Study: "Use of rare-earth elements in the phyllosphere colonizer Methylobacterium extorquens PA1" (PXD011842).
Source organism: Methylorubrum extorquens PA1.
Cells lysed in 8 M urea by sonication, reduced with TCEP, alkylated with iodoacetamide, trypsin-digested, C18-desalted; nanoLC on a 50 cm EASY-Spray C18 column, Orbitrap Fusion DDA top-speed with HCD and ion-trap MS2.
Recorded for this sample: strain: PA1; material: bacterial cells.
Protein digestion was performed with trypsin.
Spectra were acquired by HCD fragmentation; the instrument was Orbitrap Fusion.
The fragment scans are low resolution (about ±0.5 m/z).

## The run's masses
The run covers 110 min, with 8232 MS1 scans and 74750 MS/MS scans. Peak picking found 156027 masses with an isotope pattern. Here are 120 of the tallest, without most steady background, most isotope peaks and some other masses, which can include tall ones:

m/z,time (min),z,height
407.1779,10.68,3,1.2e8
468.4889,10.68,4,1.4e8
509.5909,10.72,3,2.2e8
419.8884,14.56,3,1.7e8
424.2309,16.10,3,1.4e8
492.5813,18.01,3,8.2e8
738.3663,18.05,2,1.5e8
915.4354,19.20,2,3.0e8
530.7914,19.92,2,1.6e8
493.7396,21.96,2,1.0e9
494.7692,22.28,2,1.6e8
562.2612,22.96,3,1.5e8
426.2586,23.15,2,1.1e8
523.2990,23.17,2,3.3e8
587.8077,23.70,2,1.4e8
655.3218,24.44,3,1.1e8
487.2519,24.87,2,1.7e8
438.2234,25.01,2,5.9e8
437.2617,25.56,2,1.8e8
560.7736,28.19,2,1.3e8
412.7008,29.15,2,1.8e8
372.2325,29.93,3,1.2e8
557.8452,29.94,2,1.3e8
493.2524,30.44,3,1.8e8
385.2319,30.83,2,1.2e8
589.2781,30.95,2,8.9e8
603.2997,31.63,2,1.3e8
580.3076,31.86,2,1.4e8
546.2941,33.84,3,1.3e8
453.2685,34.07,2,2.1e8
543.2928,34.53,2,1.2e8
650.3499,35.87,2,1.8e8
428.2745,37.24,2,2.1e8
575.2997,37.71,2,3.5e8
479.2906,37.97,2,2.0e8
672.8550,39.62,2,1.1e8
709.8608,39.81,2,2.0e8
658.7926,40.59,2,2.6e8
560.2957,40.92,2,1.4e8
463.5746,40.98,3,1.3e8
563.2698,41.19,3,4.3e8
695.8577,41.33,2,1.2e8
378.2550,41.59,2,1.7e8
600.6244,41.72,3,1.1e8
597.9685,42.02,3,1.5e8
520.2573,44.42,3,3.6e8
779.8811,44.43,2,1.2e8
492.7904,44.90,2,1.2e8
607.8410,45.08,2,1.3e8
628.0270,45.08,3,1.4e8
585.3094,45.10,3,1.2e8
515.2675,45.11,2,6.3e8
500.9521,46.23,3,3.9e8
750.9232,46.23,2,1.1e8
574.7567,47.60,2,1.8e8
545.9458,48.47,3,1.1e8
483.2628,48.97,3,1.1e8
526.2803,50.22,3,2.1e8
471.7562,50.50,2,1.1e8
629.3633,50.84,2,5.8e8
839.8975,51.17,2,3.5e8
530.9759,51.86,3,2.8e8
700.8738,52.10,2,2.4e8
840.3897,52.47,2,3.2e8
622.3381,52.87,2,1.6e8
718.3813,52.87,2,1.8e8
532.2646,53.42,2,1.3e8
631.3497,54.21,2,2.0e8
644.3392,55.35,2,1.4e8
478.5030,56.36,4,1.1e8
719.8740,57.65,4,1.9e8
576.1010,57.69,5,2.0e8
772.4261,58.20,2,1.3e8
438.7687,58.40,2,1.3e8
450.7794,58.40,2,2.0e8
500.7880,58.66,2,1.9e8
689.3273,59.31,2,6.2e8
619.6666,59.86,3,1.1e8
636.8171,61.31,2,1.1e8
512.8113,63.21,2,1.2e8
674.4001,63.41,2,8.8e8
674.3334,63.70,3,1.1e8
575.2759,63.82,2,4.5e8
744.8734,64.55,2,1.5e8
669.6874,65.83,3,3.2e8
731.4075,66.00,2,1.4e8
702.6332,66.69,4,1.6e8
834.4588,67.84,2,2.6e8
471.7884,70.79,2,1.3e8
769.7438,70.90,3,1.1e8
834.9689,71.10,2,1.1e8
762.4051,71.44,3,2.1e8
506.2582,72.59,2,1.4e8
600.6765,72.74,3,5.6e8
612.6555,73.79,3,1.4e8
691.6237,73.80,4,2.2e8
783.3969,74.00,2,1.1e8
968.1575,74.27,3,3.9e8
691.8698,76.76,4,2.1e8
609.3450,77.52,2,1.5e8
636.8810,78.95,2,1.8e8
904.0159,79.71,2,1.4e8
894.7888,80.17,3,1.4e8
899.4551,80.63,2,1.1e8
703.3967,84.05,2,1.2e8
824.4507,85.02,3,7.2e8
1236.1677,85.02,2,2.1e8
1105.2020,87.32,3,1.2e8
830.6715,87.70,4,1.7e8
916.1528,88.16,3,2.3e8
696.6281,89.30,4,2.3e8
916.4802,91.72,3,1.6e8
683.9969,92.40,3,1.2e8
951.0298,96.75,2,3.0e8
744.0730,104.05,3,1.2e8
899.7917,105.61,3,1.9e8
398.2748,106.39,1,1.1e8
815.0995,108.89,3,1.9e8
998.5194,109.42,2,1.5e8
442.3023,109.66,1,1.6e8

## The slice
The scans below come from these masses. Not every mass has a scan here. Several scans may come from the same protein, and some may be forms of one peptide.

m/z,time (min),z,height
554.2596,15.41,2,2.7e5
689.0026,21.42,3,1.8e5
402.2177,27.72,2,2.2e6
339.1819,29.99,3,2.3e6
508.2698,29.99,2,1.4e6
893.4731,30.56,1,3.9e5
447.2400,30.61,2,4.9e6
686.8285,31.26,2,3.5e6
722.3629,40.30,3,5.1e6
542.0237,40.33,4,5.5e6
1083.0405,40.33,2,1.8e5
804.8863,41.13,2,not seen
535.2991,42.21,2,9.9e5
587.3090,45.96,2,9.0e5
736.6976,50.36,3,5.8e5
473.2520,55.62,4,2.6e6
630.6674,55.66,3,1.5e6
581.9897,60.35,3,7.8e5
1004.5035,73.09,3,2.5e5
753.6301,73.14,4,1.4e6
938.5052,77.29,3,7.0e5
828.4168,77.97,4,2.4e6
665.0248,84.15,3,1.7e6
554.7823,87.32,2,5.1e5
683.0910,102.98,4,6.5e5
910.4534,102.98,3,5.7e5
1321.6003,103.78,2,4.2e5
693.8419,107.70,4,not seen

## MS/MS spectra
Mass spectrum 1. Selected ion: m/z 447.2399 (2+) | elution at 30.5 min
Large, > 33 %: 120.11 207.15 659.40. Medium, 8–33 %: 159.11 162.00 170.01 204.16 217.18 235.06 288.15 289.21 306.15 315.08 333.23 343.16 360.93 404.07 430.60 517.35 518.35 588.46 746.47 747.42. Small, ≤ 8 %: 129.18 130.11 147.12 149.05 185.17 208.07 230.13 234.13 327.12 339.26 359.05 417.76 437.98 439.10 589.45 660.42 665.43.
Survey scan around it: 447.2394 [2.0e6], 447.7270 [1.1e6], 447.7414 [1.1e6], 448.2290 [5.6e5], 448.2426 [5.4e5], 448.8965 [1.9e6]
Matched peaks:
ion	m/z
y1	147.12
y2	204.16
y3	333.23
y5	517.35
y6	588.46
y7	659.40
y8	746.47
b2	235.06
b3	306.15
b8	747.42
y1-H2O	129.18
b2-H2O	217.18
b3-H2O	288.15
a2	207.15
y6 M+1	589.45
y7 M+1	660.42
Shortlist: {"FSAAIAEGK": "99%"}
Protein: Carbon starvation protein A (cstA, A0A2N9AT46, Methylorubrum extorquens)

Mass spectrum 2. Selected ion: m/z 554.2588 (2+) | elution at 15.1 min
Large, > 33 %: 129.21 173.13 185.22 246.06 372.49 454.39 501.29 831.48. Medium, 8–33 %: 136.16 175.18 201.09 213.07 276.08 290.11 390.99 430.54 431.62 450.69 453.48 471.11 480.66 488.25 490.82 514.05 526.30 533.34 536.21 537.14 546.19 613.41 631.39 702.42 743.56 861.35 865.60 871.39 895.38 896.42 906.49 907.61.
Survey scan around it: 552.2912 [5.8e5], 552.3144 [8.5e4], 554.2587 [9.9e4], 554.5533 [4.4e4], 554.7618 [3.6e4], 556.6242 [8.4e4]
Matched peaks:
ion	m/z
y1	175.18
y2	276.08
y3	390.99
y7	895.38
b2	213.07
a2	185.22
y7 M+1	896.42
Shortlist: {"LVNNEM[Oxidation]DTR": "95%"}
Protein: Carbon starvation protein A (cstA, A0A2N9AT46, Methylorubrum extorquens)

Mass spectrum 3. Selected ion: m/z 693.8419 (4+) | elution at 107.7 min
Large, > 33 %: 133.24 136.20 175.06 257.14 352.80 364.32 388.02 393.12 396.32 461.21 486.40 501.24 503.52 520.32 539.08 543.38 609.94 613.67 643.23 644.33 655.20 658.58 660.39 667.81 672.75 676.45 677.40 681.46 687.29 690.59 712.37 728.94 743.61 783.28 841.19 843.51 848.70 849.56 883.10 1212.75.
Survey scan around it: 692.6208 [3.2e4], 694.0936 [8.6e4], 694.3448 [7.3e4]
Matched peaks: none made
Shortlist: unidentified

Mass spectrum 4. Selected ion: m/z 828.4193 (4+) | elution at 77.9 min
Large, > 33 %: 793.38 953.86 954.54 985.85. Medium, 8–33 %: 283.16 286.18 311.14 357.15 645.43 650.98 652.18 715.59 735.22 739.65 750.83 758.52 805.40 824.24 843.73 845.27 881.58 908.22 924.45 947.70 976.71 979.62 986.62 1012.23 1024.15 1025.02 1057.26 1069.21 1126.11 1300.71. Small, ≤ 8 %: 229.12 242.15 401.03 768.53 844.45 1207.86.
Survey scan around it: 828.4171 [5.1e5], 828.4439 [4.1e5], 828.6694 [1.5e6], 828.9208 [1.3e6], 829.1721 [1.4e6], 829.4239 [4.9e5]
Matched peaks:
ion	m/z
y6	715.59
y7	844.45
y13^2+	735.22
y17^2+	908.22
y18^2+	976.71
y19^2+	1012.23
y20^2+	1069.21
y21^3+	750.83
y22^3+	805.40
y23^3+	843.73
y25^3+	924.45
y27^3+	985.85
y28^3+	1024.15
b3	242.15
b4	357.15
y2-H2O	286.18
b15-H2O^2+	768.53
precursor-H2O^4+	824.24
Shortlist: {"AGIDPSEIDYINAHGTSTPLGDELELKAVER": "99%"}
Protein: 3-oxoacyl-[acyl-carrier-protein] synthase 2 (BK022_15595, A0A1S1P7R7, Methylorubrum extorquens)

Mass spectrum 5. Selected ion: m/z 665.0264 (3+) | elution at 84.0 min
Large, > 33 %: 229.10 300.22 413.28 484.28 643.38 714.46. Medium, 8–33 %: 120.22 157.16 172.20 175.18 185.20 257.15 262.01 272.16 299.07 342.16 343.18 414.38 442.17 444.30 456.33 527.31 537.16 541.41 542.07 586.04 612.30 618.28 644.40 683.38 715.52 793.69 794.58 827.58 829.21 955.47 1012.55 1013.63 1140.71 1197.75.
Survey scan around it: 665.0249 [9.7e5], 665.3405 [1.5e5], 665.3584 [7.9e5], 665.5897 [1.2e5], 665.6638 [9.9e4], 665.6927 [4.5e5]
Matched peaks: none made
Shortlist: unknown

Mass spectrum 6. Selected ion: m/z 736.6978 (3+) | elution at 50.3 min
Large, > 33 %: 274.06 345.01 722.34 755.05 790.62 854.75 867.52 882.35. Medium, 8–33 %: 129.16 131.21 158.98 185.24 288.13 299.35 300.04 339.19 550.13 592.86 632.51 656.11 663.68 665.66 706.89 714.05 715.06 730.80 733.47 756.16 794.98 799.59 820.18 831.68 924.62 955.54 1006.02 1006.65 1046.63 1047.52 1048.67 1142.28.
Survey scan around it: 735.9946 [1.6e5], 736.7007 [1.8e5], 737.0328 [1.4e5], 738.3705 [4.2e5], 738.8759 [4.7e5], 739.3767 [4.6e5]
Matched peaks:
ion	m/z
y2	288.13
y11^2+	656.11
y13^2+	755.05
y14^2+	790.62
b2	158.98
b3	274.06
b4	345.01
b15^3+	550.13
precursor-H2O^3+	730.80
Shortlist: {"SADALK[Carbamyl]APTYVEDKDSGELR": "40%"}
Protein: Large ribosomal subunit protein bL32 (rpmF, A9W7T2, Methylorubrum extorquens), if the peptide is right

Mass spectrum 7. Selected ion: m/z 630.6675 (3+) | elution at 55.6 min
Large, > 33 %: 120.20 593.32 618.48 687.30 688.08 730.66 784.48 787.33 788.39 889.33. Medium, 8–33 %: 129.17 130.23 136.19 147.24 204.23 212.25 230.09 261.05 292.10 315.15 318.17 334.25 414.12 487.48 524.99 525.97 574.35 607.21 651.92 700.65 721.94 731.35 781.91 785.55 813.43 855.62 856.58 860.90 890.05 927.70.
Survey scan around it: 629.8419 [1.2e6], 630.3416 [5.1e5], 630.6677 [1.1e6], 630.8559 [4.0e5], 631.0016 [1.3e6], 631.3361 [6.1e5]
Matched peaks:
ion	m/z
y1	147.24
y2	204.23
y12^2+	618.48
y14^2+	730.66
y14^3+	487.48
y15^2+	787.33
y16^2+	860.90
y17^2+	889.33
y17^3+	593.32
b3	318.17
b12^2+	651.92
y1-H2O	129.17
y1-NH3	130.23
y3-H2O	315.15
a8	813.43
y13^2+ or b13^2+	687.30
imm. F	120.20
Shortlist: {"IGFLSHADRFSAAIAEGK": "99%"}
Protein: Carbon starvation protein A (cstA, A0A2N9AT46, Methylorubrum extorquens)

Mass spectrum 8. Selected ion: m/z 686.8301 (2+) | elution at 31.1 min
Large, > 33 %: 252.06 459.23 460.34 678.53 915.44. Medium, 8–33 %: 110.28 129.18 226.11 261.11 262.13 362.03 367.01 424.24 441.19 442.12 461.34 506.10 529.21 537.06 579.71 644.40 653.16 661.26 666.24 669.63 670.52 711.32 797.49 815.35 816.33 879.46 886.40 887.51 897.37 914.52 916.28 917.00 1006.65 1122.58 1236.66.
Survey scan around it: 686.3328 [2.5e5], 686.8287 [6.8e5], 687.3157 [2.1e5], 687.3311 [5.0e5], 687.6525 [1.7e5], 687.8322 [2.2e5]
Matched peaks:
ion	m/z
y2	261.11
y3	362.03
y4	459.23
y9	1006.65
b2	252.06
b3	367.01
b4	424.24
b5	537.06
b7	815.35
b8	914.52
y1-H2O	129.18
y4-H2O	441.19
b8-NH3	897.37
a8	886.40
y4 M+1	460.34
b7 M+1	816.33
Shortlist: {"HNDGLDYVPTNK": "99%"}
Protein: Carbon starvation protein A (cstA, A0A2N9AT46, Methylorubrum extorquens)

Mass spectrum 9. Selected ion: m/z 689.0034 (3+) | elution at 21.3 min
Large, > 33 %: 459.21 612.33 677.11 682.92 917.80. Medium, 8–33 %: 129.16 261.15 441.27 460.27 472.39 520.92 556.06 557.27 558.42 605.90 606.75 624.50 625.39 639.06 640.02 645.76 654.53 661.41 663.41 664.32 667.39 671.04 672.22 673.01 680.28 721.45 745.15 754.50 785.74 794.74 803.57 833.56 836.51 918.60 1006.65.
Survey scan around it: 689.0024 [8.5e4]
Matched peaks:
ion	m/z
y2	261.15
y4	459.21
y6	721.45
y7	836.51
y9	1006.65
y14^2+	833.56
y14^3+	556.06
y16^2+	917.80
y16^3+	612.33
y17^3+	645.76
b8^2+	472.39
b14^2+	803.57
y1-H2O	129.16
y4-H2O	441.27
b9-H2O^2+	520.92
b11-H2O^2+	605.90
b12-H2O^2+	663.41
precursor-H2O^3+	682.92
y4 M+1	460.27
Shortlist: {"ETPAHRHNDGLDYVPTNK isolated at M+1": "99%"}
Protein: Carbon starvation protein A (cstA, A0A2N9AT46, Methylorubrum extorquens)

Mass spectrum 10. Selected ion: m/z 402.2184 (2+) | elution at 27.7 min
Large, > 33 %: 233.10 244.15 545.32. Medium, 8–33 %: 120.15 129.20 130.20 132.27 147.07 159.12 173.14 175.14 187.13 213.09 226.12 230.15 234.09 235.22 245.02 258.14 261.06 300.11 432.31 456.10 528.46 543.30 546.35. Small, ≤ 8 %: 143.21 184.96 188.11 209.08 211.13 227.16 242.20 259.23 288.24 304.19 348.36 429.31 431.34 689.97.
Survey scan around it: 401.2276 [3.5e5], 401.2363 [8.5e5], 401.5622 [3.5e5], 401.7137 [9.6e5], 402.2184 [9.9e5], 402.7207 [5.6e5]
Matched peaks:
ion	m/z
y1	147.07
y2	244.15
y4	456.10
y5	543.30
b2	261.06
b3	348.36
y1-H2O	129.20
y2-H2O	226.12
a2	233.10
imm. F	120.15
Shortlist: {"IFSPDPK": "85%"}
Protein: Carbon starvation protein A (cstA, A0A2N9AT46, Methylorubrum extorquens)

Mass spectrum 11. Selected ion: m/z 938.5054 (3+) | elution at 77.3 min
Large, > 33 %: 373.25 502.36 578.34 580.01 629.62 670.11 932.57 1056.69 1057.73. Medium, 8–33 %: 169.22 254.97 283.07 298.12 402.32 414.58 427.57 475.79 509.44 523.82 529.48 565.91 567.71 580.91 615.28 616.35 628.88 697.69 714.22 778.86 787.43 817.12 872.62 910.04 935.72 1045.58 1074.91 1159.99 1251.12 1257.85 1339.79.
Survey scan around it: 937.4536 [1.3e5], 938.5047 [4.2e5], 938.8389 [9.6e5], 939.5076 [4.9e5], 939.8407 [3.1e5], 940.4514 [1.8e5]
Matched peaks:
ion	m/z
y3	373.25
y4	502.36
y5	615.28
y6	714.22
y8	872.62
y10	1056.69
y13^2+	670.11
y15^2+	778.86
b6	578.34
b11	1045.58
b12^2+	580.01
b13	1257.85
b13^2+	629.62
b16^2+	787.43
y10 M+1	1057.73
Shortlist: {"AVHAAQPLSGLLVMSPANPSGTVIEPTR": "90%"}
Protein: 8-amino-7-oxononanoate synthase (KEC54_20620, A0AAX3WBD7, Methylorubrum extorquens)

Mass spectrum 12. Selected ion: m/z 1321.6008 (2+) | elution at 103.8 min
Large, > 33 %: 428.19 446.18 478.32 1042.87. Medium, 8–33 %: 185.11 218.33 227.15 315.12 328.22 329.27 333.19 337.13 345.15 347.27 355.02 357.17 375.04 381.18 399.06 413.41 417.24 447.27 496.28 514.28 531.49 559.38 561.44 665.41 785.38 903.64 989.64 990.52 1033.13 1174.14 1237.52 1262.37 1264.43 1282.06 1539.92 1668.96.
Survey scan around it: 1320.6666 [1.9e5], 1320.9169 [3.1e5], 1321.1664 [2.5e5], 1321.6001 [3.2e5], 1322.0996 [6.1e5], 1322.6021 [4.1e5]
Matched peaks:
ion	m/z
y2	218.33
y3	347.27
y4	478.32
y8	989.64
y19^2+	1042.87
b2	185.11
b3	345.15
b4	446.18
b5	559.38
b15	1539.92
y3-H2O	329.27
b4-H2O	428.19
b7-H2O	785.38
a5	531.49
b4 M+1	447.27
Shortlist: {"IAC[Carbamidomethyl]TLPFGDGSN[Deamidated]GTFNPDLWMEAK": "40%", "IAC[Carbamidomethyl]TLPFGDGSNGTFN[Deamidated]PDLWMEAK": "5%"}
The fragments leave the site open.
Protein: 3-oxoacyl-[acyl-carrier-protein] synthase 2 (BK022_15595, A0A1S1P7R7, Methylorubrum extorquens), if the peptide is right

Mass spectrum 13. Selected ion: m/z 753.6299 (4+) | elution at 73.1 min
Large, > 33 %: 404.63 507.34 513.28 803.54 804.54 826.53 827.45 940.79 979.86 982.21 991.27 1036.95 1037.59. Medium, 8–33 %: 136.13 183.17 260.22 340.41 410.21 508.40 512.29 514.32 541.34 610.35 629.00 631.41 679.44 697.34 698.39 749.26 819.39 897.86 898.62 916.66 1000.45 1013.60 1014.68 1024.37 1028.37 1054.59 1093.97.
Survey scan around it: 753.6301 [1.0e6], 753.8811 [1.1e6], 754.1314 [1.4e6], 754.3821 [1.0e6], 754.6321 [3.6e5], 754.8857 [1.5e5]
Matched peaks:
ion	m/z
y2	260.22
y5	631.41
y7	803.54
y8	916.66
y9	1013.60
y9^2+	507.34
y18^2+	979.86
y19^2+	1036.95
y20^2+	1093.97
b5	513.28
b6	610.35
b7	697.34
b8	826.53
b10	1054.59
b19^2+	1000.45
b7-H2O	679.44
b18-H2O^2+	940.79
b19-H2O^2+	991.27
y17^2+ or b17-NH3^2+	897.86
imm. Y	136.13
b5 M+1	514.32
y7 M+1	804.54
b8 M+1	827.45
y9 M+1	1014.68
Shortlist: {"RAGIDPSEIDYINAHGTSTPLGDELELK": "90%"}
Protein: 3-oxoacyl-[acyl-carrier-protein] synthase 2 (BK022_15595, A0A1S1P7R7, Methylorubrum extorquens)

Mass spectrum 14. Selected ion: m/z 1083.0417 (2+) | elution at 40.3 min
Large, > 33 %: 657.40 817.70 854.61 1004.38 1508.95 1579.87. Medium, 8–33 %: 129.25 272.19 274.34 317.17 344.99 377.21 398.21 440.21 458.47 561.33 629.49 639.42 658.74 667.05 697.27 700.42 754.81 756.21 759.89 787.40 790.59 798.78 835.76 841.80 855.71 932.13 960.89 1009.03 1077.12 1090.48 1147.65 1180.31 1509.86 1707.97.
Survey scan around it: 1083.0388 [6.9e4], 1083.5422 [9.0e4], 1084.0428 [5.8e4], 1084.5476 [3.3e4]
Matched peaks:
ion	m/z
y5	561.33
y10	1147.65
y13	1508.95
y14	1579.87
y14^2+	790.59
y15	1707.97
y15^2+	854.61
y18^2+	1004.38
b3	274.34
b4	344.99
b5	458.47
b7	657.40
y7-NH3	787.40
b5-H2O	440.21
b7-H2O	639.42
a4	317.17
a7	629.49
y13^2+ or b8	754.81
y13 M+1	1509.86
Shortlist: {"SADALKAPTYVEDKDSGELR": "99%"}
Protein: Large ribosomal subunit protein bL32 (rpmF, A9W7T2, Methylorubrum extorquens)

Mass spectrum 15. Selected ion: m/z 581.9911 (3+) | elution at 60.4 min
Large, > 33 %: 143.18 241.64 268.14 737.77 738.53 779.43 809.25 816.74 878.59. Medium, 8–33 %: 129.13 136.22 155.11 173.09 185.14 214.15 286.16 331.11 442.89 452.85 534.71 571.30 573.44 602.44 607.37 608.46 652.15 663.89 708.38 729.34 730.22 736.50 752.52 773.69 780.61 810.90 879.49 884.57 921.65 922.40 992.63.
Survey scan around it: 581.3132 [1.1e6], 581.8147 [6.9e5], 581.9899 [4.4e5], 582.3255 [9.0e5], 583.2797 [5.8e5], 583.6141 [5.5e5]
Matched peaks:
ion	m/z
y5	573.44
y6	736.50
y8^2+	452.85
y9^2+	534.71
y13^2+	737.77
a2	143.18
b6-H2O or y11-H2O^2+	602.44
imm. Y	136.22
Shortlist: {"IGVPRPGYPAYDGILR": "90%"}
Protein: 8-amino-7-oxononanoate synthase (KEC54_20620, A0AAX3WBD7, Methylorubrum extorquens)

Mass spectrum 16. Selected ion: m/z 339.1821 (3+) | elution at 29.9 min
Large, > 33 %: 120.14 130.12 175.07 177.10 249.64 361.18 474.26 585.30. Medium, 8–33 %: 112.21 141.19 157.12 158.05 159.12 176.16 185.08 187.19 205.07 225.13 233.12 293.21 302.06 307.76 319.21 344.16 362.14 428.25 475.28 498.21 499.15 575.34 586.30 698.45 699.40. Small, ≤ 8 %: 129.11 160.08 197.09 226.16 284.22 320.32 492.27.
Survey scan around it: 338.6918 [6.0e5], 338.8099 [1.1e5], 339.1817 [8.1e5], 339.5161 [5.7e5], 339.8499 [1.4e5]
Matched peaks:
ion	m/z
y1	175.07
y3	361.18
y4	498.21
y4^2+	249.64
y5	585.30
y5^2+	293.21
y6	698.45
y1-H2O	157.12
y3-NH3	344.16
y5-H2O^2+	284.22
b6-H2O^2+	319.21
imm. F	120.14
y3 M+1	362.14
y4 M+1	499.15
y5 M+1	586.30
y6 M+1	699.40
Shortlist: {"IGFLSHADR": "99%"}
Protein: Carbon starvation protein A (cstA, A0A2N9AT46, Methylorubrum extorquens)

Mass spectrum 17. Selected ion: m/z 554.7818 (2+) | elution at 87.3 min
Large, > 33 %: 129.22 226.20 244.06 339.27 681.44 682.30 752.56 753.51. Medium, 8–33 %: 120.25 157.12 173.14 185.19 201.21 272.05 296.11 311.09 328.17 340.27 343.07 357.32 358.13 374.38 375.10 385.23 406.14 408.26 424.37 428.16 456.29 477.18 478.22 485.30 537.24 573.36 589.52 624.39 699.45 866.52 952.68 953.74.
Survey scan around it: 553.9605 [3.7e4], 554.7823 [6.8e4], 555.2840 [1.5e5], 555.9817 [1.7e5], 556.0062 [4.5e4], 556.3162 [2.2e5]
Matched peaks:
ion	m/z
y3	406.14
y4	477.18
y5	624.39
y6	681.44
y7	752.56
y9	952.68
b1	157.12
b2	244.06
b3	357.32
b4	428.16
b5	485.30
b2-H2O	226.20
b3-H2O	339.27
a1	129.22
imm. F	120.25
Shortlist: {"[Carbamyl]-LSLAGFAAC[Carbamidomethyl]R": "90%"}
Protein: 3-oxoacyl-[acyl-carrier-protein] synthase 2 (BK022_15595, A0A1S1P7R7, Methylorubrum extorquens)

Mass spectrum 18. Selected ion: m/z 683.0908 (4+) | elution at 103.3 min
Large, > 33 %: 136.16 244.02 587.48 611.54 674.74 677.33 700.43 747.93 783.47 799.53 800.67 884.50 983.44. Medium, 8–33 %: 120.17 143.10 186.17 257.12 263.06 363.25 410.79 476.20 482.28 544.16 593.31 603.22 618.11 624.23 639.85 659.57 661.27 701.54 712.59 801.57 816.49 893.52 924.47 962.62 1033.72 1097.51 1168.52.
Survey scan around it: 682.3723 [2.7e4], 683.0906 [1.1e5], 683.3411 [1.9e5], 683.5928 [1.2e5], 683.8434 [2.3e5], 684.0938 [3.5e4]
Matched peaks:
ion	m/z
y8	983.44
y13^2+	712.59
y14^2+	747.93
y15^2+	783.47
y17^2+	884.50
b5	587.48
b6	700.43
b7	799.53
b8	962.62
b9	1033.72
y3-H2O	363.25
imm. F	120.17
imm. Y	136.16
b6 M+1	701.54
b7 M+1	800.67
Shortlist: {"KVDPFIVYAMAAAGQALDDADWHPK": "90%"}
Protein: 3-oxoacyl-[acyl-carrier-protein] synthase 2 (BK022_15595, A0A1S1P7R7, Methylorubrum extorquens)

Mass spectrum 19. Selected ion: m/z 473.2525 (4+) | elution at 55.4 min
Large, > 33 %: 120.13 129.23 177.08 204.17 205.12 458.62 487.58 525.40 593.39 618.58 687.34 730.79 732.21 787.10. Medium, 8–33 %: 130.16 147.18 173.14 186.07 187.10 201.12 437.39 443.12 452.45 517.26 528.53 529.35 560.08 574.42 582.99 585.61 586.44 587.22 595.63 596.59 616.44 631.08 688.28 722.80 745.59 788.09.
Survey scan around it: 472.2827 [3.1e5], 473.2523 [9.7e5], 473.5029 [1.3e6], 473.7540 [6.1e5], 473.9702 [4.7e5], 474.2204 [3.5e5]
The same neutral mass as scan 7, at another charge and at about the same time. Shared peaks include that scan's y1, y2, y12^2+, y14^2+, y14^3+, y15^2+ and y17^3+.
Matched peaks:
ion	m/z
y1	147.18
y2	204.17
y5	517.26
y10^2+	525.40
y11^2+	582.99
y12^2+	618.58
y14^2+	730.79
y14^3+	487.58
y15^2+	787.10
y17^3+	593.39
b11^2+	616.44
y1-H2O	129.23
y2-H2O	186.07
y2-NH3	187.10
y13^3+ or b13^3+	458.62
b13^2+ or y13^2+	687.34
imm. F	120.13
Shortlist: {"IGFLSHADRFSAAIAEGK": "99%"}
Protein: Carbon starvation protein A (cstA, A0A2N9AT46, Methylorubrum extorquens)

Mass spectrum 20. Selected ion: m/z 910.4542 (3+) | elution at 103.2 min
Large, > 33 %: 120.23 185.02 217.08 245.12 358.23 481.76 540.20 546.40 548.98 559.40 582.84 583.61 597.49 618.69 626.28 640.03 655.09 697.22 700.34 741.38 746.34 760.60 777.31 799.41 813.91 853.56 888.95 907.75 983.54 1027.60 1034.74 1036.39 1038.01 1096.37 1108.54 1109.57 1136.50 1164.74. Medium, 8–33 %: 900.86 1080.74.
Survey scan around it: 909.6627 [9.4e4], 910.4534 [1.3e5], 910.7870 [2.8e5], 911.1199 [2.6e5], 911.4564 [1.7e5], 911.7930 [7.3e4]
The same neutral mass as scan 18, at another charge and at about the same time. The peaks in common include scan 18's b6, b7 and y8.
Matched peaks:
ion	m/z
y8	983.54
y9	1096.37
b6	700.34
b7	799.41
b8^2+	481.76
b10	1164.74
b10^2+	582.84
imm. F	120.23
Shortlist: {"KVDPFIVYAMAAAGQALDDADWHPK": "90%"}
Protein: 3-oxoacyl-[acyl-carrier-protein] synthase 2 (BK022_15595, A0A1S1P7R7, Methylorubrum extorquens)

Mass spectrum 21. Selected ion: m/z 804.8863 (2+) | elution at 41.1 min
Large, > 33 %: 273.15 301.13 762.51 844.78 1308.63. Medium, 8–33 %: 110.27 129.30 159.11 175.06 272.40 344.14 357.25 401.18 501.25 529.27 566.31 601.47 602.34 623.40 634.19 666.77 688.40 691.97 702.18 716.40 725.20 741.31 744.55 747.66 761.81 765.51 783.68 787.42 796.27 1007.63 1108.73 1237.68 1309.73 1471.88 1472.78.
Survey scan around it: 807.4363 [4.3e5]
Matched peaks:
ion	m/z
y1	175.06
y3	401.18
y5	601.47
y6	688.40
y7	787.42
y8	844.78
y9	1007.63
y10	1108.73
y11	1237.68
y12	1308.63
y13	1471.88
b2	301.13
b4	501.25
b5	602.34
b6	765.51
a2	273.15
a3	344.14
precursor-H2O^2+	796.27
y12 M+1	1309.73
y13 M+1	1472.78
Shortlist: {"HYAETYGVSLSPER": "99%"}
Protein: 8-amino-7-oxononanoate synthase (KEC54_20620, A0AAX3WBD7, Methylorubrum extorquens)

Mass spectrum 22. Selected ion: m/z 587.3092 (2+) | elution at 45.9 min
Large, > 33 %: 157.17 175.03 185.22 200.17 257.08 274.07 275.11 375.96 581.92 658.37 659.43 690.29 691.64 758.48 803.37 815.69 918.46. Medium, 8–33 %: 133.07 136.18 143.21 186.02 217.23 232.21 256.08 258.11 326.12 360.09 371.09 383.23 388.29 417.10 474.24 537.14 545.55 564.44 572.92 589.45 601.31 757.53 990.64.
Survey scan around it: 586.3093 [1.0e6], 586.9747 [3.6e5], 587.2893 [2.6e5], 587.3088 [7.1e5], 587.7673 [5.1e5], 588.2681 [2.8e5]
Matched peaks:
ion	m/z
y1	175.03
y3	417.10
y4	474.24
y6	690.29
y7	803.37
y8	918.46
b2	185.22
b3	256.08
b4	371.09
a2 or y1-H2O	157.17
Shortlist: {"IAADISEGLER": "99%"}
Protein: DNA-binding response regulator (BK022_26600, A0A1S1NVK1, Methylorubrum extorquens)

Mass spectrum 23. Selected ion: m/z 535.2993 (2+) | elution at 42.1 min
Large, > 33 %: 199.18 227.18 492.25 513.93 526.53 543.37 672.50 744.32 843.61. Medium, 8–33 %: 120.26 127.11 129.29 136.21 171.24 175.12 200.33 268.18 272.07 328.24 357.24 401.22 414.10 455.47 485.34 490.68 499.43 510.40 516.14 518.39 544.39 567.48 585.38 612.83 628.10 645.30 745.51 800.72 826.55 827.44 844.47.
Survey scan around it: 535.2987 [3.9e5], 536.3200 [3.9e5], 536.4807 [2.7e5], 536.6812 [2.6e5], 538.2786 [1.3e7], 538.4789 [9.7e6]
Matched peaks:
ion	m/z
y1	175.12
y2	272.07
y3	401.22
y4	516.14
y5	645.30
y6	744.32
y7	843.61
b2	227.18
a2	199.18
precursor-H2O^2+	526.53
y6 M+1	745.51
y7 M+1	844.47
Shortlist: {"ILVVEDEPR": "99%"}
Protein: DNA-binding response regulator (BK022_26600, A0A1S1NVK1, Methylorubrum extorquens)

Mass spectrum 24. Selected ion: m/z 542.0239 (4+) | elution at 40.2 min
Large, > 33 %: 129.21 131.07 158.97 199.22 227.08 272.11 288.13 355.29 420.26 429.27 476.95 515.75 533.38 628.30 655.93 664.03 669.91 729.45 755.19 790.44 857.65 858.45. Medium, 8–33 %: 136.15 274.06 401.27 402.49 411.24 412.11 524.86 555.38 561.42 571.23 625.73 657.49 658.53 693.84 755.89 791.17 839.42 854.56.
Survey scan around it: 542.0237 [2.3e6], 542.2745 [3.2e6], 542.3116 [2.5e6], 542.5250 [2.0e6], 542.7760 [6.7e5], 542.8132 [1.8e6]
Same neutral mass as scan 14, in a different charge state and at about the same time. Recurring here: that scan's b3, b7, y5, y14^2+ and y15^2+.
Matched peaks:
ion	m/z
y2	288.13
y5	561.42
y9^2+	524.86
y11^2+	655.93
y13^2+	755.19
y14^2+	790.44
y15^2+	854.56
y18^3+	669.91
b2	158.97
b3	274.06
b7	657.49
a2	131.07
imm. Y	136.15
Shortlist: {"SADALKAPTYVEDKDSGELR": "99%"}
Protein: Large ribosomal subunit protein bL32 (rpmF, A9W7T2, Methylorubrum extorquens)

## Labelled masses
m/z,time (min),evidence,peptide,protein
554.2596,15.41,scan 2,LVNNEM[Oxidation]DTR,cstA
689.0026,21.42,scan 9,ETPAHRHNDGLDYVPTNK isolated at M+1,cstA
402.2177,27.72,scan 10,IFSPDPK,cstA
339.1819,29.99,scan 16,IGFLSHADR,cstA
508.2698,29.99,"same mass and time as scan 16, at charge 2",IGFLSHADR,cstA
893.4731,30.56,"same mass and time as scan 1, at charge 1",FSAAIAEGK,cstA
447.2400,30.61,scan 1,FSAAIAEGK,cstA
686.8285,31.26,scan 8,HNDGLDYVPTNK,cstA
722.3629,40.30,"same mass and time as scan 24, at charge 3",SADALKAPTYVEDKDSGELR,rpmF
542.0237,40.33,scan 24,SADALKAPTYVEDKDSGELR,rpmF
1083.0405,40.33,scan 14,SADALKAPTYVEDKDSGELR,rpmF
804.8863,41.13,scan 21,HYAETYGVSLSPER,8-amino-7-oxononanoate synthase (A0AAX3WBD7)
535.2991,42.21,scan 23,ILVVEDEPR,DNA-binding response regulator (A0A1S1NVK1)
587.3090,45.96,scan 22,IAADISEGLER,DNA-binding response regulator (A0A1S1NVK1)
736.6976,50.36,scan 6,SADALK[Carbamyl]APTYVEDKDSGELR (only a guess),"rpmF, if the peptide is right"
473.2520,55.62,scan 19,IGFLSHADRFSAAIAEGK,cstA
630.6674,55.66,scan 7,IGFLSHADRFSAAIAEGK,cstA
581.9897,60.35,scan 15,IGVPRPGYPAYDGILR,8-amino-7-oxononanoate synthase (A0AAX3WBD7)
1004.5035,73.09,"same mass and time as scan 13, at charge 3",RAGIDPSEIDYINAHGTSTPLGDELELK,3-oxoacyl-[acyl-carrier-protein] synthase 2 (A0A1S1P7R7)
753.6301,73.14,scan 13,RAGIDPSEIDYINAHGTSTPLGDELELK,3-oxoacyl-[acyl-carrier-protein] synthase 2 (A0A1S1P7R7)
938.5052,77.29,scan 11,AVHAAQPLSGLLVMSPANPSGTVIEPTR,8-amino-7-oxononanoate synthase (A0AAX3WBD7)
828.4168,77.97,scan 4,AGIDPSEIDYINAHGTSTPLGDELELKAVER,3-oxoacyl-[acyl-carrier-protein] synthase 2 (A0A1S1P7R7)
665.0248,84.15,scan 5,unknown,-
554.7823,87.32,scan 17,[Carbamyl]-LSLAGFAAC[Carbamidomethyl]R,3-oxoacyl-[acyl-carrier-protein] synthase 2 (A0A1S1P7R7)
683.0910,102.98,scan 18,KVDPFIVYAMAAAGQALDDADWHPK,3-oxoacyl-[acyl-carrier-protein] synthase 2 (A0A1S1P7R7)
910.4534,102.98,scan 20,KVDPFIVYAMAAAGQALDDADWHPK,3-oxoacyl-[acyl-carrier-protein] synthase 2 (A0A1S1P7R7)
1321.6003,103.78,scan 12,IAC[Carbamidomethyl]TLPFGDGSN[Deamidated]GTFNPDLWMEAK (only a guess),"3-oxoacyl-[acyl-carrier-protein] synthase 2 (A0A1S1P7R7), if the peptide is right"
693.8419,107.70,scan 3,unknown,-

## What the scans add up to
- Scans 1, 2, 7, 8, 9, 10, 16 and 19: 7 peptides of Carbon starvation protein A (cstA, A0A2N9AT46, Methylorubrum extorquens). These scans cover residues 68-85, 353-361 and 596-620 of its 685 residues.
- Scans 4, 13, 17, 18 and 20: 4 peptides of 3-oxoacyl-[acyl-carrier-protein] synthase 2 (BK022_15595, A0A1S1P7R7, Methylorubrum extorquens). These scans cover residues 75-99, 204-213 and 297-328 of its 420 residues. Scan 12 may belong here too.
- Scans 11, 15 and 21: 3 peptides of 8-amino-7-oxononanoate synthase (KEC54_20620, A0AAX3WBD7, Methylorubrum extorquens). These scans cover residues 83-96, 121-136 and 162-189 of its 387 residues.
- Scans 22 and 23: 2 peptides of DNA-binding response regulator (BK022_26600, A0A1S1NVK1, Methylorubrum extorquens). These scans cover residues 3-22 of its 221 residues.